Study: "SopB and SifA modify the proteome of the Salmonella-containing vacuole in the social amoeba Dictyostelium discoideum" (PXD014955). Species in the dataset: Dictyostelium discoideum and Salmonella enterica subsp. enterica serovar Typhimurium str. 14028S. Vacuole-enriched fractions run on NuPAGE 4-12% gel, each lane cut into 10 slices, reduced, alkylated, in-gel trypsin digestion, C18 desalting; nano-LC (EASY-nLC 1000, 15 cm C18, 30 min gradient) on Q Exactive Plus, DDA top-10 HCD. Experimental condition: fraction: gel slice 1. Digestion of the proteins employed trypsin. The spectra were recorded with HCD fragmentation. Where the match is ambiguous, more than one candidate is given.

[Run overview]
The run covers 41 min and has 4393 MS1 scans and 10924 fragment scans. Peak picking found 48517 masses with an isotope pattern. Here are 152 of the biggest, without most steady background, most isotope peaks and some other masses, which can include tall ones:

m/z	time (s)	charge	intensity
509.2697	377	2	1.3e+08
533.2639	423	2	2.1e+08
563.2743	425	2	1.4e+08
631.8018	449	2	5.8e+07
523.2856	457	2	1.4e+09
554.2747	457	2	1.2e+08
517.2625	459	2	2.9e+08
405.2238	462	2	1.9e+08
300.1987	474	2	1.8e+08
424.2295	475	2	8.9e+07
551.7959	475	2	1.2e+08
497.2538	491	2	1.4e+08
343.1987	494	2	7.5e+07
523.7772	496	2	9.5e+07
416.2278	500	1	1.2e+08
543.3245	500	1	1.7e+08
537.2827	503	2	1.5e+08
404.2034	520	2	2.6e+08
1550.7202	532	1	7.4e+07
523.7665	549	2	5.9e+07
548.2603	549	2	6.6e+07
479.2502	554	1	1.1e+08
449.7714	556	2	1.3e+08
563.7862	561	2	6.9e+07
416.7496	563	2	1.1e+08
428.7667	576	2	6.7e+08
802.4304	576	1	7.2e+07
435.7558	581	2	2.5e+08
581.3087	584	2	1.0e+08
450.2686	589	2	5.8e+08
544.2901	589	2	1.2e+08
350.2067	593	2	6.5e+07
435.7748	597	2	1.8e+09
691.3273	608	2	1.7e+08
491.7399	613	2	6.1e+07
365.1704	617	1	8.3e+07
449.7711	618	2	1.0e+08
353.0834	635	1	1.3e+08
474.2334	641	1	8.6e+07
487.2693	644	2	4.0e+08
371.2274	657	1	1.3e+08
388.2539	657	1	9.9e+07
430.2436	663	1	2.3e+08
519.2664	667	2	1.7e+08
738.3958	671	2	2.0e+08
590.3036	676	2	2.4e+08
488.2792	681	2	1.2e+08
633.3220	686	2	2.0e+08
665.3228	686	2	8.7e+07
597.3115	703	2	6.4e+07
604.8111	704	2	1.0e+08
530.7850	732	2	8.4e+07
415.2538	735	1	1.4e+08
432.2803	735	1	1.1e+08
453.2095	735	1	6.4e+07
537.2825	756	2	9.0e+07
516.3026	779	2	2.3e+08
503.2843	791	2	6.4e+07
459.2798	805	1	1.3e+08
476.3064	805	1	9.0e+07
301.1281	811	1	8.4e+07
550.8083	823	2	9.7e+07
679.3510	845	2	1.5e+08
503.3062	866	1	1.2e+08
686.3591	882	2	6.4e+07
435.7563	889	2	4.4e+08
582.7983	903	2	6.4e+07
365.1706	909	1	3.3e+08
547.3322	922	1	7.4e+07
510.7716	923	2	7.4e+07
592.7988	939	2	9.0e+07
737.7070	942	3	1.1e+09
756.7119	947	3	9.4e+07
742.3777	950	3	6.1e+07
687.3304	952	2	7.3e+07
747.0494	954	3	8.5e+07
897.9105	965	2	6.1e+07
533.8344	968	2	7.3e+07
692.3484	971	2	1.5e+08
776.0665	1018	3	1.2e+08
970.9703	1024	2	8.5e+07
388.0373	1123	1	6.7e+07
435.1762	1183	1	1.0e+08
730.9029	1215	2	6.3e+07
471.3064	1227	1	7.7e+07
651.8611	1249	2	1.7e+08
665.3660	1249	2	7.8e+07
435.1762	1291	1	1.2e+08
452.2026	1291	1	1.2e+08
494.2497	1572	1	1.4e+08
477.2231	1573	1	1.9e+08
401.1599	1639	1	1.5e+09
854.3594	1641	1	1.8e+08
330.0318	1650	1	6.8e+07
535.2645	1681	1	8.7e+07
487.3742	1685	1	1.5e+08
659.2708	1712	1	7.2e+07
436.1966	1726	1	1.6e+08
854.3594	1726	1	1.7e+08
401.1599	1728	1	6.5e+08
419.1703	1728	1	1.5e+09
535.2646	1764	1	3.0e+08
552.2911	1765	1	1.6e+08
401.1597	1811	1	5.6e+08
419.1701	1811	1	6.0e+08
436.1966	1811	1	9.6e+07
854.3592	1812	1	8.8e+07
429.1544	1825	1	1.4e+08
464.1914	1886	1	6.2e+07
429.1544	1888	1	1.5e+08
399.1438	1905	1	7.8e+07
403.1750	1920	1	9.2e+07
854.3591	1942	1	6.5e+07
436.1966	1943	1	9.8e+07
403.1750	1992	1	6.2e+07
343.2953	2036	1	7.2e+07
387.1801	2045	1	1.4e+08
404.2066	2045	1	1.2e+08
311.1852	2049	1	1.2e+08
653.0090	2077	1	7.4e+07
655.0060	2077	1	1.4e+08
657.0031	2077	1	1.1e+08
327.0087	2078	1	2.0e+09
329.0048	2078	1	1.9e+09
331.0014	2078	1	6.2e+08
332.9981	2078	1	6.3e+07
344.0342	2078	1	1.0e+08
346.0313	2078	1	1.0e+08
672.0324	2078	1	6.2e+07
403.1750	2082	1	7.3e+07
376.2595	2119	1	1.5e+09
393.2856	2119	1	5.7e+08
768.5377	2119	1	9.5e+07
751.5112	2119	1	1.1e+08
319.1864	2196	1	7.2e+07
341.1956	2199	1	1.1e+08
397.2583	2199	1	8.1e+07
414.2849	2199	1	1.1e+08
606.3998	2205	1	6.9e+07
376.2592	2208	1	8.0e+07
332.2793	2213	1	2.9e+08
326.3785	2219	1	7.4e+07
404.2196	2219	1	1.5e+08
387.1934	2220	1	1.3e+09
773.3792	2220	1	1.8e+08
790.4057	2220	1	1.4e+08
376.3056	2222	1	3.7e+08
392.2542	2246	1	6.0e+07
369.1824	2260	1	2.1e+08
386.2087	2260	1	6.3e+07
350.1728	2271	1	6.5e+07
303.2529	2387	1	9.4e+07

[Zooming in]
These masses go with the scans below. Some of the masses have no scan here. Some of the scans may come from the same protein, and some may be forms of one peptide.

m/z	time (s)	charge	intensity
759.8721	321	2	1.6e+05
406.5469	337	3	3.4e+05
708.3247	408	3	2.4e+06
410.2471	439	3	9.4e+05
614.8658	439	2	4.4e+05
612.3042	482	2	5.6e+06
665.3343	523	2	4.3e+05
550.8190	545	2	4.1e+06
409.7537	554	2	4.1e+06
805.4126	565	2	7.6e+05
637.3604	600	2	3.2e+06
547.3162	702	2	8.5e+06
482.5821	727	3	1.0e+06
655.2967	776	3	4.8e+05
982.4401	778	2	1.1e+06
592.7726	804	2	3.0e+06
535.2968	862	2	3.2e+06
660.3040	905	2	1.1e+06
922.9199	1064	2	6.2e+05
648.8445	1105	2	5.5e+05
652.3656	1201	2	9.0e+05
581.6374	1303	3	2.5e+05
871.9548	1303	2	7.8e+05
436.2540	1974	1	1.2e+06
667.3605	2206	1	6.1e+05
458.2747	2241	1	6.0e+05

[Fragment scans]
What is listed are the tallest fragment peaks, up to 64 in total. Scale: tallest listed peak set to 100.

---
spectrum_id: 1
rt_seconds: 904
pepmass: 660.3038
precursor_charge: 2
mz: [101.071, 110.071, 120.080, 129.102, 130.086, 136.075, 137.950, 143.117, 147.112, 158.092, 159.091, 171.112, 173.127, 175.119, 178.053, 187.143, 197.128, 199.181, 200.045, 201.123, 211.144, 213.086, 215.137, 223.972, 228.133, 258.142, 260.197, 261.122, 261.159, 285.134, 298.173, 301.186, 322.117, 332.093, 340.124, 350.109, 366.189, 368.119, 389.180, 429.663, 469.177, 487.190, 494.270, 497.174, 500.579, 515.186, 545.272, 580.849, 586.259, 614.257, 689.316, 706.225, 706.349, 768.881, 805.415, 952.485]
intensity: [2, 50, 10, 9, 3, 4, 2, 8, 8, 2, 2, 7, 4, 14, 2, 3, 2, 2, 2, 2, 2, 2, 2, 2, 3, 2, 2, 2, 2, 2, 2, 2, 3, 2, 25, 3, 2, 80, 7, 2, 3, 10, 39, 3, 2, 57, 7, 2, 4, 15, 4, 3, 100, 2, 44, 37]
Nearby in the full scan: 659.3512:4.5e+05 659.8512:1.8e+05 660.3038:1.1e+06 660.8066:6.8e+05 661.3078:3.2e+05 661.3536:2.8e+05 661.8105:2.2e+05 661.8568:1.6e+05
Candidate peptides:
* (+27.99)-SDHFVPDFTAR (about even, 45%)
* S(+27.99)DHFVPDFTAR (about even, 40%)
* other (less likely, 15%)
The fragments leave the site open.
Ion assignments (top candidate):
110.071 → imm(H)
120.080 → imm(F)
158.092 → y1-NH3
175.119 → y1
197.128 → internal VP
213.086 → internal PD
285.134 → internal HF
340.124 → a3
350.109 → b3-H2O
368.119 → b3
487.190 → a4
494.270 → y4
497.174 → b4-H2O
515.186 → b4
545.272 → y9^2+
586.259 → a5
614.257 → b5
689.316 → y6-NH3
706.349 → y6
805.415 → y7
952.485 → y8

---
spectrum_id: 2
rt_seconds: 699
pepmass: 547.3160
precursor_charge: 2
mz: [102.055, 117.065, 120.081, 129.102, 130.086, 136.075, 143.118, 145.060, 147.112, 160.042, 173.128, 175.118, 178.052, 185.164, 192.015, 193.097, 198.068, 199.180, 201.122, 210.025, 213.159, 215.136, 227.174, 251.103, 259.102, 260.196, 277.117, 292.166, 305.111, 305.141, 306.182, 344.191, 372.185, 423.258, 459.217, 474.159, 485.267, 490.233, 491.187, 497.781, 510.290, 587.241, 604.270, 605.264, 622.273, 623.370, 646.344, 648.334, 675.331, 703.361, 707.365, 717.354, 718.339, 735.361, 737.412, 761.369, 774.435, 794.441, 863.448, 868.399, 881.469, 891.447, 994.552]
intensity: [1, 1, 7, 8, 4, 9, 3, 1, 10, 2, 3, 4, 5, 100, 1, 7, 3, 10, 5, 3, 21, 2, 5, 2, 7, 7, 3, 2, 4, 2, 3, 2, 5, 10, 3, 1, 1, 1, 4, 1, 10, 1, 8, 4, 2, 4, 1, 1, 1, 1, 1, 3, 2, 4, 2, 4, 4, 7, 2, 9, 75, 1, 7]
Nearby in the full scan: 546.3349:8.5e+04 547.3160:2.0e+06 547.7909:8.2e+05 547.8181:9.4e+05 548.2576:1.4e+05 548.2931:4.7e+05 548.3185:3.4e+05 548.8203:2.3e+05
Candidate peptides:
* VISGNISYLK (almost certain, 99%)
Ion assignments:
117.065 → internal SG-CO
129.102 → y1-H2O
130.086 → y1-NH3
136.075 → imm(Y)
145.060 → internal SG
147.112 → y1
173.128 → internal IS-CO
185.164 → a2
201.122 → internal IS
213.159 → b2
251.103 → internal SY
259.102 → internal SGN
260.196 → y2
372.185 → internal ISGN
423.258 → y3
497.781 → y9^2+
510.290 → y4
623.370 → y5
737.412 → y6
794.441 → y7
881.469 → y8
994.552 → y9

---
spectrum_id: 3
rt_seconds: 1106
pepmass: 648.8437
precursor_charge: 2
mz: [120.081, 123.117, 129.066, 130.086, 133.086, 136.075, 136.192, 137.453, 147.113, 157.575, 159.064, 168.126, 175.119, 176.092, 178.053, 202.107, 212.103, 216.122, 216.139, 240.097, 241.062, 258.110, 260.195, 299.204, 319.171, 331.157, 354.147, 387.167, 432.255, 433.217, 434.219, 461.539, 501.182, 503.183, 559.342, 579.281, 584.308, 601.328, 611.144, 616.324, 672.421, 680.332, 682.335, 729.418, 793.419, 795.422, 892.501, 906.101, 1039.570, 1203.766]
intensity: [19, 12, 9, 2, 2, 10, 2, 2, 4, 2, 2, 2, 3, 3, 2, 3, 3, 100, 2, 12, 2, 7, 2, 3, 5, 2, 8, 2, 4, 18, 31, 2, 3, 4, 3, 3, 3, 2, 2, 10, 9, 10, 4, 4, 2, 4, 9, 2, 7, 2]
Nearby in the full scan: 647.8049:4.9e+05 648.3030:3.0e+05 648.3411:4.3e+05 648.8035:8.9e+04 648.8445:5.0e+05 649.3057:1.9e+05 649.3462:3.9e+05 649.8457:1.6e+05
Candidate peptides:
* EQFGYLAEVLK (almost certain, 99%)
Ion assignments:
120.081 → imm(F)
130.086 → y1-NH3
136.075 → imm(Y)
147.113 → y1
240.097 → b2-H2O
258.110 → b2
260.195 → y2
387.167 → b3-H2O
559.342 → y5
584.308 → y10^2+
672.421 → y6
892.501 → y8
1039.570 → y9

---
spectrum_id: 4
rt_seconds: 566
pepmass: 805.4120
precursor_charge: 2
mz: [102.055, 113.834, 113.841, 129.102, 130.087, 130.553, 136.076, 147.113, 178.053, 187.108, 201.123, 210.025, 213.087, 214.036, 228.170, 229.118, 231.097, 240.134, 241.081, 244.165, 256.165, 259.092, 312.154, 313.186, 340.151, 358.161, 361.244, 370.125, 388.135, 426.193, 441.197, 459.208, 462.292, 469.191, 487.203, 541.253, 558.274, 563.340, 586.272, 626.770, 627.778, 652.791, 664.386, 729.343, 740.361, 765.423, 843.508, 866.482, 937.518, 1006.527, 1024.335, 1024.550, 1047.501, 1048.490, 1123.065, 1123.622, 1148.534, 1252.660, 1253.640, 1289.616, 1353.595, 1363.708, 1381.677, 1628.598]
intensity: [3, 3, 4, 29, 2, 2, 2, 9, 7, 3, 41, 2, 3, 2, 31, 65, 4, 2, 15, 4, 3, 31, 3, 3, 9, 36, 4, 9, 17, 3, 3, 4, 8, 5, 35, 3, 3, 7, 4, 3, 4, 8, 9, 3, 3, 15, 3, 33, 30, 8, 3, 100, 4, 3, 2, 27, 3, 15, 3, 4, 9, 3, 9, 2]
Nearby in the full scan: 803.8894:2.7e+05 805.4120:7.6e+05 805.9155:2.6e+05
Candidate peptides:
* VEEEVSATTTTTTIK (almost certain, 99%)
Ion assignments:
102.055 → imm(E)
129.102 → y1-H2O
130.087 → y1-NH3
147.113 → y1
187.108 → internal VS
201.123 → a2
229.118 → b2
231.097 → internal EE-CO
241.081 → internal EE-H2O
259.092 → internal EE
340.151 → b3-H2O
358.161 → b3
361.244 → y3
370.125 → internal EEE-H2O
388.135 → internal EEE
459.208 → a4
462.292 → y4
469.191 → b4-H2O
487.203 → b4
558.274 → a5
563.340 → y5
586.272 → b5
664.386 → y6
866.482 → y8
937.518 → y9
1024.550 → y10
1123.622 → y11
1148.534 → b11
1252.660 → y12

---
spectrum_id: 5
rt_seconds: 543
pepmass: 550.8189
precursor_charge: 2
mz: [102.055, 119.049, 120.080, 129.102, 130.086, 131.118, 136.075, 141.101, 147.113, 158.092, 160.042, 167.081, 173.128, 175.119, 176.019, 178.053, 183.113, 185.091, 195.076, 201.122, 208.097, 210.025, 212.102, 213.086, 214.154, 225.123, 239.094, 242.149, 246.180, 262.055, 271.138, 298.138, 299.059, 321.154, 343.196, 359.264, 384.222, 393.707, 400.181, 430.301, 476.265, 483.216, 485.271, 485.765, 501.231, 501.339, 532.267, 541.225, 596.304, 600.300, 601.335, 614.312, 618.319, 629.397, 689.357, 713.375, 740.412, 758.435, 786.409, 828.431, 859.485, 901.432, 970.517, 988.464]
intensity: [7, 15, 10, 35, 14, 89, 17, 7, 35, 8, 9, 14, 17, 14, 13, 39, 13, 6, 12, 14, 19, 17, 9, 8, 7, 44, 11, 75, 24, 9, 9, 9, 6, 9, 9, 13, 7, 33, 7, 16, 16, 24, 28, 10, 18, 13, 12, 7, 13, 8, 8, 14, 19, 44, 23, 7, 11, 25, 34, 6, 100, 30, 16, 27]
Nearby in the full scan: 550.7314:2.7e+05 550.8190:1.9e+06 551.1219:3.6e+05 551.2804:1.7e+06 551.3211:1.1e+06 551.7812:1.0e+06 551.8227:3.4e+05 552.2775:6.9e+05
Candidate peptides:
* LQTEGAAAIVK (almost certain, 99%)
Ion assignments:
102.055 → imm(E)
129.102 → y1-H2O
130.086 → y1-NH3
147.113 → y1
214.154 → a2
225.123 → b2-NH3
242.149 → b2
246.180 → y2
271.138 → internal GAAA
343.196 → b3
359.264 → y3
430.301 → y4
485.271 → y10-H2O^2+
485.765 → y10-NH3^2+
501.339 → y5
600.300 → b6
629.397 → y7
758.435 → y8
859.485 → y9
970.517 → y10-NH3

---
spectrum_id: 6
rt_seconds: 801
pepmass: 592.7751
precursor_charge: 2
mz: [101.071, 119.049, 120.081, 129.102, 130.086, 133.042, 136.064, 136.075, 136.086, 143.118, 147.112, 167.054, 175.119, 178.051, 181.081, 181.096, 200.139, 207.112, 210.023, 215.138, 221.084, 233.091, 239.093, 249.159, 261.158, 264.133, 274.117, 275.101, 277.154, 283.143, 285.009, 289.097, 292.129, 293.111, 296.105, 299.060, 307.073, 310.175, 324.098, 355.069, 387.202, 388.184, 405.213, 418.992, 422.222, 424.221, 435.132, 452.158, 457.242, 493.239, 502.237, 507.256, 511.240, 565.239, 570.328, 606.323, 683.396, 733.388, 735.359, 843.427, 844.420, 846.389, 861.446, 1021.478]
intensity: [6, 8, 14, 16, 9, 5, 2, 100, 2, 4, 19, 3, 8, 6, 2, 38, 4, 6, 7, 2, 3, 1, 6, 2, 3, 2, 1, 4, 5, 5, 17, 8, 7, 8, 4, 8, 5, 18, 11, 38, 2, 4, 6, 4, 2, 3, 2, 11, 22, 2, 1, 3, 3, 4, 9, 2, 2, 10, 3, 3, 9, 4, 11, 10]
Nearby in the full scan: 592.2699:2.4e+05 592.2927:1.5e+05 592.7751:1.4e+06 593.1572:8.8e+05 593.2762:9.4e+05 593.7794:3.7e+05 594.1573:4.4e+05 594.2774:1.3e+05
Candidate peptides:
* YC(+57.02)QYIFYK (almost certain, 99%)
Ion assignments:
101.071 → imm(Q)
120.081 → imm(F)
129.102 → y1-H2O
130.086 → y1-NH3
133.042 → imm(C(cam))
136.075 → imm(Y)
147.112 → y1
261.158 → internal IF
264.133 → internal QY-CO
277.154 → y4-NH3^2+
289.097 → internal C(+57.02)Q
292.129 → internal QY
296.105 → a2
310.175 → y2
324.098 → b2
405.213 → internal QYI
424.221 → internal YIF
435.132 → b3-NH3
452.158 → b3
457.242 → y3
511.240 → y7^2+
565.239 → internal C(+57.02)QYI
570.328 → y4
733.388 → y5
844.420 → y6-NH3
861.446 → y6
1021.478 → y7

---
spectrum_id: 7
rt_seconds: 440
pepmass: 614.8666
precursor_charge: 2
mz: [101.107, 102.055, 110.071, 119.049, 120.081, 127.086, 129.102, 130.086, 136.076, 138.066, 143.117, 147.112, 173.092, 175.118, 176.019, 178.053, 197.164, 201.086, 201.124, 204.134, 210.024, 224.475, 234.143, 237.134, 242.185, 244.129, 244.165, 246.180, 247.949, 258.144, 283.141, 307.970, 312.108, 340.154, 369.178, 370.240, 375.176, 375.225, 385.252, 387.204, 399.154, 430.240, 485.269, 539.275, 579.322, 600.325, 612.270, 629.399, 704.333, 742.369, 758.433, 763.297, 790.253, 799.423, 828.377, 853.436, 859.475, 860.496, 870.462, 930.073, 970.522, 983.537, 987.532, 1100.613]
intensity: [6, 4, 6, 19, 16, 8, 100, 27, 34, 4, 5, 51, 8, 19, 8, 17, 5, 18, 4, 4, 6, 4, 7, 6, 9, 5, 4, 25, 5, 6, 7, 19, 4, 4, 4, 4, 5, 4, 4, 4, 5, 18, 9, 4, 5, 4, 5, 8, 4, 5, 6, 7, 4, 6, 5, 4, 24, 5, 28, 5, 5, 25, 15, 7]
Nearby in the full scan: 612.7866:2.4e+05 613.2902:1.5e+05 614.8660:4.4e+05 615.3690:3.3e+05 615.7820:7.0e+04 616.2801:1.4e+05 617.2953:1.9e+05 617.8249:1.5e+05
Relative to scan 5, this peptide measures about 128.10 Da heavier. Recurring here: that scan's y1, y2, y7, y8 and y9. Moved by the same mass: scan 5's b2 to 370.240 (b3 here).
Candidate peptides:
* KLQTEGAAAIVK (almost certain, 99%)
Ion assignments:
101.107 → a1
102.055 → imm(E)
129.102 → y1-H2O
130.086 → y1-NH3
147.112 → y1
242.185 → b2
246.180 → y2
370.240 → b3
430.240 → y9^2+
485.269 → y10-H2O^2+
600.325 → b5
629.399 → y7
758.433 → y8
799.423 → b8
853.436 → b9-NH3
859.475 → y9
870.462 → b9
970.522 → y10-NH3
983.537 → b10
987.532 → y10
1100.613 → y11

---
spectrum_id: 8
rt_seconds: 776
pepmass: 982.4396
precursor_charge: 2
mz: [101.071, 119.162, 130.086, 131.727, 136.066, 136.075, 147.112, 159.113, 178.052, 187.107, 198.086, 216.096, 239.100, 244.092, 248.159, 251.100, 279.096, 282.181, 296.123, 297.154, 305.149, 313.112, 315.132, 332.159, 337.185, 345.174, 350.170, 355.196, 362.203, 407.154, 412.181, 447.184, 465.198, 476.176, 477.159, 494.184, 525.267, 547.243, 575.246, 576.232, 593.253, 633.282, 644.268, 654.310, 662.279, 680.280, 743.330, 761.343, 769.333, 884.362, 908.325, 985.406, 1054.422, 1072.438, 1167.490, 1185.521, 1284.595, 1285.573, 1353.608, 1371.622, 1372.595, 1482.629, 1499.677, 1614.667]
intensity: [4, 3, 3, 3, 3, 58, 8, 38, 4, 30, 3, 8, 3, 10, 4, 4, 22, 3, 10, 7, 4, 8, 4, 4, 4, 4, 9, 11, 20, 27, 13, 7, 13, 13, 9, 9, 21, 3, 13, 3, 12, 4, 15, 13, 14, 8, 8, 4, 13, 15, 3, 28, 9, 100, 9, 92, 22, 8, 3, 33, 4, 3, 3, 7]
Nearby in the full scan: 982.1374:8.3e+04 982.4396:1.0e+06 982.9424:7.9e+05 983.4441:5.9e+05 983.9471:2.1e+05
Candidate peptides:
* SVYDQSVISTDDEYNTK (almost certain, 99%)
Ion assignments:
101.071 → imm(Q)
130.086 → y1-NH3
136.075 → imm(Y)
147.112 → y1
159.113 → a2
187.107 → b2
198.086 → internal QS-H2O
216.096 → internal QS
244.092 → internal DQ
248.159 → y2
251.100 → internal YD-CO
279.096 → internal YD
332.159 → b3-H2O
345.174 → y3-NH3
350.170 → b3
362.203 → y3
407.154 → internal YDQ
447.184 → b4-H2O
465.198 → b4
494.184 → internal YDQS
525.267 → y4
575.246 → b5-H2O
576.232 → b5-NH3
593.253 → b5
654.310 → y5
662.279 → b6-H2O
680.280 → b6
761.343 → b7-H2O
769.333 → y6
884.362 → y7
985.406 → y8
1054.422 → y9-H2O
1072.438 → y9
1185.521 → y10
1284.595 → y11
1353.608 → y12-H2O
1371.622 → y12
1499.677 → y13

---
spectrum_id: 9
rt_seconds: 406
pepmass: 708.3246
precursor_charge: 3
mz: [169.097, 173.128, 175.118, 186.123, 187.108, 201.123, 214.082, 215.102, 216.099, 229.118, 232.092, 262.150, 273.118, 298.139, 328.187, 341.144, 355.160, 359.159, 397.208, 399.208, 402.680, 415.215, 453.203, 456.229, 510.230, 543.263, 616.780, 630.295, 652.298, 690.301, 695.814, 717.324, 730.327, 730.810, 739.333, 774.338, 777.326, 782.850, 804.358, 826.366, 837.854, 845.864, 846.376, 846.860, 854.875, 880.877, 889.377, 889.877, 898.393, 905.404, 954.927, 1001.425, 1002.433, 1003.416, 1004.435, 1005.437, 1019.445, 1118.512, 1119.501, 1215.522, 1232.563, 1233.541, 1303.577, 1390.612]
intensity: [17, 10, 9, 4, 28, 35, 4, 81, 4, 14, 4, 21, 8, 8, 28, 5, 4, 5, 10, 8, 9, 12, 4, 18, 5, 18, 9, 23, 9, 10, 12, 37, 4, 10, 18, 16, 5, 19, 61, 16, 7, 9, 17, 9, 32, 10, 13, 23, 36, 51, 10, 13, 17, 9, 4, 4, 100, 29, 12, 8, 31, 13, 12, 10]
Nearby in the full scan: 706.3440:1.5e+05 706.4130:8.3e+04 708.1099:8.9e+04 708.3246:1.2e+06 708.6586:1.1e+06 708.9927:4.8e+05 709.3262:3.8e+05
Candidate peptides:
* VDLSGSSSSANVNTSSSSGHSR (almost certain, 99%)
Ion assignments:
173.128 → internal LS-CO
175.118 → y1
187.108 → a2
201.123 → internal LS
214.082 → internal SGS-H2O
215.102 → b2
229.118 → internal DL
232.092 → internal SGS
262.150 → y2
273.118 → internal SAN
328.187 → b3
397.208 → b4-H2O
399.208 → y3
402.680 → y8^2+
415.215 → b4
453.203 → y9^2+
456.229 → y4
510.230 → y10^2+
543.263 → y5
616.780 → y12^2+
630.295 → y6
652.298 → y13^2+
695.814 → y14^2+
717.324 → y7
730.327 → y15-H2O^2+
730.810 → y15-NH3^2+
739.333 → y15^2+
774.338 → y16-NH3^2+
782.850 → y16^2+
804.358 → y8
826.366 → y17^2+
845.864 → y18-H2O^2+
846.376 → y18-NH3^2+
854.875 → y18^2+
889.377 → y19-H2O^2+
889.877 → y19-NH3^2+
898.393 → y19^2+
905.404 → y9
954.927 → y20^2+
1001.425 → y10-H2O
1002.433 → y10-NH3
1005.437 → b11
1019.445 → y10
1118.512 → y11
1215.522 → y12-NH3
1232.563 → y12
1303.577 → y13
1390.612 → y14

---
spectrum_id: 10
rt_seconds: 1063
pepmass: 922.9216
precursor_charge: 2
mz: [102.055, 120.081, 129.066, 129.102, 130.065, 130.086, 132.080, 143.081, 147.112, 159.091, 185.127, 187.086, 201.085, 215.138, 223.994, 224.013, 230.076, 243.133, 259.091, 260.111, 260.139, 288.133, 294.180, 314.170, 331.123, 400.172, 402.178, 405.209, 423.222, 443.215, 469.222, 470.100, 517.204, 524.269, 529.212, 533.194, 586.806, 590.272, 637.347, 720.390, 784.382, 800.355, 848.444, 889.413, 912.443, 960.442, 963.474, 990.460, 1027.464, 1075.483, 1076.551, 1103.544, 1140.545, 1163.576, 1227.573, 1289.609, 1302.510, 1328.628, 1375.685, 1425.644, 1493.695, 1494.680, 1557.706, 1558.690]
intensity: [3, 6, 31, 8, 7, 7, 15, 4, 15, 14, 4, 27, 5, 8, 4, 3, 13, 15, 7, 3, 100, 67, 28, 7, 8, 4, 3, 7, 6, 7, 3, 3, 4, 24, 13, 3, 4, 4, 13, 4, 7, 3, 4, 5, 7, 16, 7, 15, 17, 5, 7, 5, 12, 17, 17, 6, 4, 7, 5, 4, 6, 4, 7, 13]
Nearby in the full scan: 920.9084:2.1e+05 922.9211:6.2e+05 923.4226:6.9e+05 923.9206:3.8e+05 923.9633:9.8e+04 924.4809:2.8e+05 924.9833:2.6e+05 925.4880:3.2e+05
Candidate peptides:
* TWNDTSLDQM(+15.99)LTEFK (almost certain, 99%)
Ion assignments:
102.055 → imm(E)
120.081 → imm(F)
129.102 → y1-H2O
130.086 → y1-NH3
147.112 → y1
159.091 → imm(W)
215.138 → internal LT
230.076 → internal ND
260.139 → a2
288.133 → b2
294.180 → y2
331.123 → internal NDT
402.178 → b3
405.209 → y3-H2O
423.222 → y3
517.204 → b4
524.269 → y4
637.347 → y5
720.390 → y6-CH4SO
784.382 → y6
800.355 → b7-H2O
848.444 → y7-CH4SO
912.443 → y7
963.474 → y8-CH4SO
1027.464 → y8
1076.551 → y9-CH4SO
1140.545 → y9
1227.573 → y10
1328.628 → y11
1425.644 → y12-H2O
1493.695 → y13-CH4SO
1557.706 → y13

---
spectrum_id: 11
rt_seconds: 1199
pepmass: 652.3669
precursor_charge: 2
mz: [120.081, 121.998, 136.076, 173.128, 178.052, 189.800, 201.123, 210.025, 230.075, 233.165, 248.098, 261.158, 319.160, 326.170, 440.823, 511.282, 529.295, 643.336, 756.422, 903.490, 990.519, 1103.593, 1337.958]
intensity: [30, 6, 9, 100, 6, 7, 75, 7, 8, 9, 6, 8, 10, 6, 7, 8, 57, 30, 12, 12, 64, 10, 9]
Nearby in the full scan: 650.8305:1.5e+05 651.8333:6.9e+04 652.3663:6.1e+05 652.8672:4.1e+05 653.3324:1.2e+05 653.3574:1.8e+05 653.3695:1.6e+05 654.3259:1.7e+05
Candidate peptides:
* SLISFINPLDGK (almost certain, 99%)
Ion assignments:
120.081 → imm(F)
173.128 → a2
201.123 → b2
233.165 → internal FI-CO
261.158 → internal FI
319.160 → y3
326.170 → internal PLD
511.282 → y5-H2O
529.295 → y5
643.336 → y6
756.422 → y7
903.490 → y8
990.519 → y9

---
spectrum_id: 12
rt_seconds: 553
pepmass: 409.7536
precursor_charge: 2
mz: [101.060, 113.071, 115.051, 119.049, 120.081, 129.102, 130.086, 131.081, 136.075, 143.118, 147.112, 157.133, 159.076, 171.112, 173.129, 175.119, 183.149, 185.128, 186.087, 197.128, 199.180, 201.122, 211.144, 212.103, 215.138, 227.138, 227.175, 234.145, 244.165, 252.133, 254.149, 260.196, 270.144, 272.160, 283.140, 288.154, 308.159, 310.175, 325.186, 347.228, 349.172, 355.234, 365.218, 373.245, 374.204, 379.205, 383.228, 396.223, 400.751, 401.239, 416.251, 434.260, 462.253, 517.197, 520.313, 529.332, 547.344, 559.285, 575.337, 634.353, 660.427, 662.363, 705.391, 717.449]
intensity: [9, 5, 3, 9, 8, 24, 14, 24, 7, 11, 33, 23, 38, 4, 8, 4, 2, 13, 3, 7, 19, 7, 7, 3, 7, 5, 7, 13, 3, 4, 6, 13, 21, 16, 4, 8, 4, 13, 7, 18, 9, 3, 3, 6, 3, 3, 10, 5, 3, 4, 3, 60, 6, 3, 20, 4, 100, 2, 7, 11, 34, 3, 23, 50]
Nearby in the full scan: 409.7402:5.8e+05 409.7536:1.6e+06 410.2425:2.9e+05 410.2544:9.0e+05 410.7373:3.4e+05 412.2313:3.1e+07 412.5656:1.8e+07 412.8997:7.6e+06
Candidate peptides:
* TGIISSIK (almost certain, 99%)
Ion assignments:
129.102 → y1-H2O
130.086 → y1-NH3
131.081 → a2
143.118 → internal GI-CO
147.112 → y1
159.076 → b2
171.112 → internal GI
173.129 → internal IS-CO
199.180 → internal II-CO
201.122 → internal IS
227.175 → internal II
244.165 → a3
254.149 → b3-H2O
260.196 → y2
270.144 → internal ISS-H2O
272.160 → b3
288.154 → internal ISS
347.228 → y3
401.239 → precursor-NH3^2+
416.251 → y4-H2O
434.260 → y4
529.332 → y5-H2O
547.344 → y5
660.427 → y6
717.449 → y7

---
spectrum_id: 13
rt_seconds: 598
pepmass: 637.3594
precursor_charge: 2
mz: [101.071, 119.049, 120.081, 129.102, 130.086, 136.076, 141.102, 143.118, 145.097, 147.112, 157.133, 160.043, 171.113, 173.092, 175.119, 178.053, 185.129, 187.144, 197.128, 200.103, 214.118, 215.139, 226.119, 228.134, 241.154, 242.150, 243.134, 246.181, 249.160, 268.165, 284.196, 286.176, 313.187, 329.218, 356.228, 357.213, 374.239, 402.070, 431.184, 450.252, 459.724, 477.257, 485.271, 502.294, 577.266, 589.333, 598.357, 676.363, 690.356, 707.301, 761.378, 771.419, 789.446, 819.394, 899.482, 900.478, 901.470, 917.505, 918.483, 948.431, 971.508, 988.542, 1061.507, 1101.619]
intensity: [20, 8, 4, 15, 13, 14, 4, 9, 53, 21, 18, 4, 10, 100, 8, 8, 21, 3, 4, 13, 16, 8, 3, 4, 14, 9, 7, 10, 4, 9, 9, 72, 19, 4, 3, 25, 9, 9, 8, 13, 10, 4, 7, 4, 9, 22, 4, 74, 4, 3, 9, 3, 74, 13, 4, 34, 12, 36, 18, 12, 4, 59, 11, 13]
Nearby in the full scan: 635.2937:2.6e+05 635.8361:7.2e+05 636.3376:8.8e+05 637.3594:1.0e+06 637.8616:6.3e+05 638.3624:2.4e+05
Candidate peptides:
* TALAQLSSQQVK (almost certain, 99%)
Ion assignments:
101.071 → imm(Q)
129.102 → y1-H2O
130.086 → y1-NH3
145.097 → a2
147.112 → y1
157.133 → internal AL-CO
173.092 → b2
185.129 → internal AL
200.103 → internal AQ
228.134 → internal QV
242.150 → internal QL
246.181 → y2
268.165 → b3-H2O
286.176 → b3
313.187 → internal LAQ
329.218 → a4
356.228 → y3-H2O
357.213 → b4
374.239 → y3
450.252 → y8-H2O^2+
485.271 → b5
502.294 → y4
589.333 → y5
598.357 → b6
676.363 → y6
789.446 → y7
900.478 → b9
917.505 → y8
971.508 → y9-NH3
988.542 → y9
1101.619 → y10

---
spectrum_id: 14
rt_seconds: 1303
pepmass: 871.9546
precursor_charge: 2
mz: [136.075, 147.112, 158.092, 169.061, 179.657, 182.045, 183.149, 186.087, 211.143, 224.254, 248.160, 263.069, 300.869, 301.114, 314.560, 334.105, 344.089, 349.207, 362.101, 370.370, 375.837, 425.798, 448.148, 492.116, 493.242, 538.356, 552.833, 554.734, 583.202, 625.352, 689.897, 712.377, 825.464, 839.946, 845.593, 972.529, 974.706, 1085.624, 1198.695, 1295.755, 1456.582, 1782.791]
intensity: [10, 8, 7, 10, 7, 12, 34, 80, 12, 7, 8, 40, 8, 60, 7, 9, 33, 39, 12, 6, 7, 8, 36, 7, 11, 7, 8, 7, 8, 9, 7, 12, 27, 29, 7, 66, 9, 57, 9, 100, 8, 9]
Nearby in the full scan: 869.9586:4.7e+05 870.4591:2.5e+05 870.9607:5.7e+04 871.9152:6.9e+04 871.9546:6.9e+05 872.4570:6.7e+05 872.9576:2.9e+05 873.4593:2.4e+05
Candidate peptides:
* NADM(+15.99)PIIFLSYITTK (almost certain, 99%)
Ion assignments:
136.075 → imm(Y)
147.112 → y1
158.092 → a2
169.061 → b2-NH3
183.149 → internal PI-CO
186.087 → b2
211.143 → internal PI
248.160 → y2
263.069 → internal DM(+15.99)
301.114 → b3
334.105 → internal ADM(+15.99)
349.207 → y3
448.148 → b4
625.352 → y5
712.377 → y6
825.464 → y7
972.529 → y8
1085.624 → y9
1198.695 → y10
1295.755 → y11

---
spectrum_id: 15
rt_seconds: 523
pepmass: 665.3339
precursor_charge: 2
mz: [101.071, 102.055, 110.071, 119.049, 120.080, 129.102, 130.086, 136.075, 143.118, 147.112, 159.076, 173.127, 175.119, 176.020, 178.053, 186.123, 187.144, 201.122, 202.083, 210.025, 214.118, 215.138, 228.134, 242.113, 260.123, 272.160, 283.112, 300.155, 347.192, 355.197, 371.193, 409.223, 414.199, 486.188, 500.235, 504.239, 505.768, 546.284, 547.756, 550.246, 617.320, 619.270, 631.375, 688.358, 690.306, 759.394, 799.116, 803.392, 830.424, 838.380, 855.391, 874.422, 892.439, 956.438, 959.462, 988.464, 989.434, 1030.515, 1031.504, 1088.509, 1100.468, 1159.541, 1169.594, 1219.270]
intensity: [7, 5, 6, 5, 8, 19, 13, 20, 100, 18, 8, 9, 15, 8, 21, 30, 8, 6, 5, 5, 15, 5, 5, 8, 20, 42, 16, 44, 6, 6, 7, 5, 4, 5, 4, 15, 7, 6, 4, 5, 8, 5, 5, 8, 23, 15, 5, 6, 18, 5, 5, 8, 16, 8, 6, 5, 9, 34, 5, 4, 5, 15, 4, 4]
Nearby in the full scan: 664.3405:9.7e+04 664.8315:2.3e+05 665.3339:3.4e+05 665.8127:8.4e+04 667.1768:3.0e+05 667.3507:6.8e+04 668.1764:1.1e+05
Candidate peptides:
* (+57.02)-LEAEAAAAAQAEK (about even, 60%)
* LE(+57.02)AEAAAAAQAEK (less likely, 25%)
* other (less likely, 15%)
The fragments leave the site open.
Ion assignments (top candidate):
101.071 → imm(Q)
102.055 → imm(E)
129.102 → y1-H2O
130.086 → y1-NH3
143.118 → a1
147.112 → y1
214.118 → internal AAA
272.160 → a2
300.155 → b2
347.192 → y3
371.193 → b3
500.235 → b4
546.284 → y5
617.320 → y6
688.358 → y7
759.394 → y8
830.424 → y9
959.462 → y10
1030.515 → y11
1159.541 → y12

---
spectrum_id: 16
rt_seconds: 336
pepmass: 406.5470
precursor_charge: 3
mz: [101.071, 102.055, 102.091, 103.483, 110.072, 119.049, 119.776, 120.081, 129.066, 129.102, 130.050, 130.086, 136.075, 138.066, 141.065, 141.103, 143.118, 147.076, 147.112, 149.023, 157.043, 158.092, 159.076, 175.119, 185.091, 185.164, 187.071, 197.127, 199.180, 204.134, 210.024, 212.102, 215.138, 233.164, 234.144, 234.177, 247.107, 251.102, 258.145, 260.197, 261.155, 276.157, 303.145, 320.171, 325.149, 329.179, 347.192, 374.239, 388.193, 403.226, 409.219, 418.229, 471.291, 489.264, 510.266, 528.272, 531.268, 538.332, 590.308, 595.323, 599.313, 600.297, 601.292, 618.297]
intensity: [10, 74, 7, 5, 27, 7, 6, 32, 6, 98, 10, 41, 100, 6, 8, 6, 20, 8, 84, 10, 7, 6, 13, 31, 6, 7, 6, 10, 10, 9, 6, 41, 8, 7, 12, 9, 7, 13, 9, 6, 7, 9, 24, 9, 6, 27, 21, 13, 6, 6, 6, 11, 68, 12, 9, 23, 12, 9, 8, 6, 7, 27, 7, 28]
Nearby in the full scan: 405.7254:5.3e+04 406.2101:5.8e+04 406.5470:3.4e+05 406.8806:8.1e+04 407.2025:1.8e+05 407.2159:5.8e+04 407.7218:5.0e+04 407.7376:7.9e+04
Candidate peptides:
* ERLEAEAAAEK at M+1 (highly likely, 90%)
Ion assignments:
102.055 → a1
129.102 → y1-H2O
130.086 → y1-NH3
147.112 → y1
258.145 → y2-H2O
276.157 → y2
329.179 → y3-H2O
347.192 → y3
418.229 → y4
489.264 → y5
510.266 → b4-H2O
528.272 → b4
599.313 → b5
600.297 → y6-H2O

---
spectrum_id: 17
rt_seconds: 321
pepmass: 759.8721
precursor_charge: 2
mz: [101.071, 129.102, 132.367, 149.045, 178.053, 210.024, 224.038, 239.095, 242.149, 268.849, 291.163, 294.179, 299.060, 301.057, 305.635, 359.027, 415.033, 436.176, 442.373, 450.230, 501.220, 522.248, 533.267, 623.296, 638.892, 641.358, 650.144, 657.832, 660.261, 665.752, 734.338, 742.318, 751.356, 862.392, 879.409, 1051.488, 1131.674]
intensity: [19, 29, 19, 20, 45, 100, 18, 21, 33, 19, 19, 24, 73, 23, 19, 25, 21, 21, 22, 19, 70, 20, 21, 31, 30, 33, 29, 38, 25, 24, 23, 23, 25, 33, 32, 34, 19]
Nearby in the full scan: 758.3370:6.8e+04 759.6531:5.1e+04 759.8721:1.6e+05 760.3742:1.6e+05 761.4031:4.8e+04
Candidate peptides:
* EPIQTAQQTGSSGSK (highly likely, 90%)
Ion assignments:
101.071 → imm(Q)
129.102 → y1-H2O
291.163 → y3
450.230 → b4-H2O
522.248 → y6
623.296 → y7
734.338 → y8-NH3
751.356 → y8
862.392 → y9-NH3
879.409 → y9
1051.488 → y11

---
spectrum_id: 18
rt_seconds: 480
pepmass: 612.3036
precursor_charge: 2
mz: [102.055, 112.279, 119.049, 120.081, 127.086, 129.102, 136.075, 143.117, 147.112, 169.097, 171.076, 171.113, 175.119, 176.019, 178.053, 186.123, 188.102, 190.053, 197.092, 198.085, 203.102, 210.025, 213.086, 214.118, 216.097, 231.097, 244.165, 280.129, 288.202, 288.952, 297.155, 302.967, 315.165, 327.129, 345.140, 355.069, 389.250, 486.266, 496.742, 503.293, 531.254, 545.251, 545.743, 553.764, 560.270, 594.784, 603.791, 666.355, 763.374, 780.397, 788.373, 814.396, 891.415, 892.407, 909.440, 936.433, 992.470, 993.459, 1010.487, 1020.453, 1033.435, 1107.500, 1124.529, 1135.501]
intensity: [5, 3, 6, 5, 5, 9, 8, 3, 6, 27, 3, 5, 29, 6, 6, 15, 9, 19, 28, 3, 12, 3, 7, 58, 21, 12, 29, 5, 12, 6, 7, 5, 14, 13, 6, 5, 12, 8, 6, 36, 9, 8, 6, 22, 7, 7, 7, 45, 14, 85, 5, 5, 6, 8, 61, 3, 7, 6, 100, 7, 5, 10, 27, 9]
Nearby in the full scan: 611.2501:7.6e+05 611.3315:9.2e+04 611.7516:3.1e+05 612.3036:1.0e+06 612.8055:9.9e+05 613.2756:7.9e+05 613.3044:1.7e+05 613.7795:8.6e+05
Candidate peptides:
* VNTENYNTLR (almost certain, 99%)
Ion assignments:
102.055 → imm(E)
136.075 → imm(Y)
175.119 → y1
186.123 → a2
188.102 → internal NT-CO
197.092 → b2-NH3
198.085 → internal NT-H2O
203.102 → internal TE-CO
213.086 → internal TE-H2O
214.118 → b2
216.097 → internal NT
231.097 → internal TE
288.202 → y2
297.155 → b3-H2O
315.165 → b3
327.129 → internal NTE-H2O
345.140 → internal NTE
389.250 → y3
486.266 → y4-NH3
496.742 → y8-H2O^2+
503.293 → y4
553.764 → y9-H2O^2+
603.791 → precursor-NH3^2+
666.355 → y5
763.374 → y6-NH3
780.397 → y6
892.407 → y7-NH3
909.440 → y7
992.470 → y8-H2O
993.459 → y8-NH3
1010.487 → y8
1107.500 → y9-NH3
1124.529 → y9

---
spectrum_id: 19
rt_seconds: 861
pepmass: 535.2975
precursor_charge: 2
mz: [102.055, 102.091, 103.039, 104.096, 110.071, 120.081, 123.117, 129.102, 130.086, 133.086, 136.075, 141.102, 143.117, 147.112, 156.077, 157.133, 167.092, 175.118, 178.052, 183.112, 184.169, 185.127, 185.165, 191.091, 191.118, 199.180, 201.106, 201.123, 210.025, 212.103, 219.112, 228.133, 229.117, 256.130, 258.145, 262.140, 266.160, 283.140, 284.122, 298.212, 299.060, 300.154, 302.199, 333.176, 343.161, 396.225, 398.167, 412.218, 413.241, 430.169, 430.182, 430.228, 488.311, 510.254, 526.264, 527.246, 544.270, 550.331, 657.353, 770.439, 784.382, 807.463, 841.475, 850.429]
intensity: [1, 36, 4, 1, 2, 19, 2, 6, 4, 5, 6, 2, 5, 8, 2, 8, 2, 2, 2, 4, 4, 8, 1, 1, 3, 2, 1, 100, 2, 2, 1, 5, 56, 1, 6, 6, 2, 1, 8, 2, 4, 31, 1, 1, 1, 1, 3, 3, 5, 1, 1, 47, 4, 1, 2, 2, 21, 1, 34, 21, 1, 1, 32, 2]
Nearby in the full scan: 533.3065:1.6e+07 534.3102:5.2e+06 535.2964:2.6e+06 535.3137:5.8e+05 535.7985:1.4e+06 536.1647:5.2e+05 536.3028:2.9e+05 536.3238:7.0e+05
Candidate peptides:
* DLALLNPADK (almost certain, 99%)
Ion assignments:
129.102 → y1-H2O
130.086 → y1-NH3
147.112 → y1
157.133 → internal LA-CO
185.127 → internal LA
201.123 → a2
212.103 → internal NP
228.133 → internal LN
229.117 → b2
262.140 → y2
283.140 → internal NPA
284.122 → internal PAD
298.212 → internal LAL
300.154 → b3
333.176 → y3
396.225 → internal LNPA
398.167 → internal NPAD
412.218 → y4-H2O
413.241 → b4
430.228 → y4
526.264 → y5-H2O
527.246 → y5-NH3
544.270 → y5
657.353 → y6
770.439 → y7
841.475 → y8

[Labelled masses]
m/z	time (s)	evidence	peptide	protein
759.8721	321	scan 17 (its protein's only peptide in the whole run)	EPIQTAQQTGSSGSK	Small MutS related family protein (Q54ID5) (rests on one peptide)
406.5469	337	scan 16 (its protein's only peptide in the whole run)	ERLEAEAAAEK at M+1	DDB_G0269086 (rests on one peptide)
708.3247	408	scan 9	VDLSGSSSSANVNTSSSSGHSR	CNNM transmembrane domain-containing protein (Q54W99)
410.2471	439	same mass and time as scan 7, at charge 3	KLQTEGAAAIVK	Transmembrane protein (Q86I62)
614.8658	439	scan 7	KLQTEGAAAIVK	Transmembrane protein (Q86I62)
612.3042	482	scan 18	VNTENYNTLR	Transmembrane protein (Q86I62)
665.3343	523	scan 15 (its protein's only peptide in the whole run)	(+57.02)-LEAEAAAAAQAEK (site uncertain)	DDB_G0269086 (rests on one peptide)
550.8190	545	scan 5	LQTEGAAAIVK	Transmembrane protein (Q86I62)
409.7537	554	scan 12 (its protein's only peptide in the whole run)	TGIISSIK	Solute carrier family 35 member F2 (Q54KZ9) (rests on one peptide)
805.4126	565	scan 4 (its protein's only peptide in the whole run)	VEEEVSATTTTTTIK	Transmembrane protein (Q55FR2) (rests on one peptide)
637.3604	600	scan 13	TALAQLSSQQVK	CNNM transmembrane domain-containing protein (Q54W99)
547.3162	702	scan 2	VISGNISYLK	CNNM transmembrane domain-containing protein (Q54W99)
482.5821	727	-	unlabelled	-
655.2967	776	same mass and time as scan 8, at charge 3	SVYDQSVISTDDEYNTK	CNNM transmembrane domain-containing protein (Q54W99)
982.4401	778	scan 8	SVYDQSVISTDDEYNTK	CNNM transmembrane domain-containing protein (Q54W99)
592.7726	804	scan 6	YC(+57.02)QYIFYK	Transmembrane protein (Q86I62)
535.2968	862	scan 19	DLALLNPADK	CNNM transmembrane domain-containing protein (Q54W99)
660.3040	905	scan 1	(+27.99)-SDHFVPDFTAR (site uncertain)	CNNM transmembrane domain-containing protein (Q54W99)
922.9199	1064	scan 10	TWNDTSLDQM(+15.99)LTEFK	CNNM transmembrane domain-containing protein (Q54W99)
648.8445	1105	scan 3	EQFGYLAEVLK	carmil
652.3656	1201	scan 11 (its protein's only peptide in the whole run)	SLISFINPLDGK	ER membrane protein complex subunit 1 (Q552B8) (rests on one peptide)
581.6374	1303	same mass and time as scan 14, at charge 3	NADM(+15.99)PIIFLSYITTK	Transmembrane protein (Q86I62)
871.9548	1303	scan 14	NADM(+15.99)PIIFLSYITTK	Transmembrane protein (Q86I62)
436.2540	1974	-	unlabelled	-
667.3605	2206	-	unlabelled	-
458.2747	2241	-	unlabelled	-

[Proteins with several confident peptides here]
- Scans 1, 2, 8, 9, 10, 13 and 19: 7 peptides of CNNM transmembrane domain-containing protein (DDB_G0279807, Q54W99). These scans cover residues 253-262, 279-293, 368-379, 470-490, 494-510 and 517-538 of its 635 residues.
- Scans 5, 6, 7, 14 and 18: 5 peptides of Transmembrane protein (DDB_G0275039, Q86I62). These scans cover residues 613-624, 626-650 and 663-670 of its 714 residues.
- Scans 15 and 16: 2 peptides of Uncharacterized abhydrolase domain-containing protein DDB_G0269086 (DDB_G0269086, Q55EQ3). These scans cover residues 429-441 and 783-793 of its 937 residues.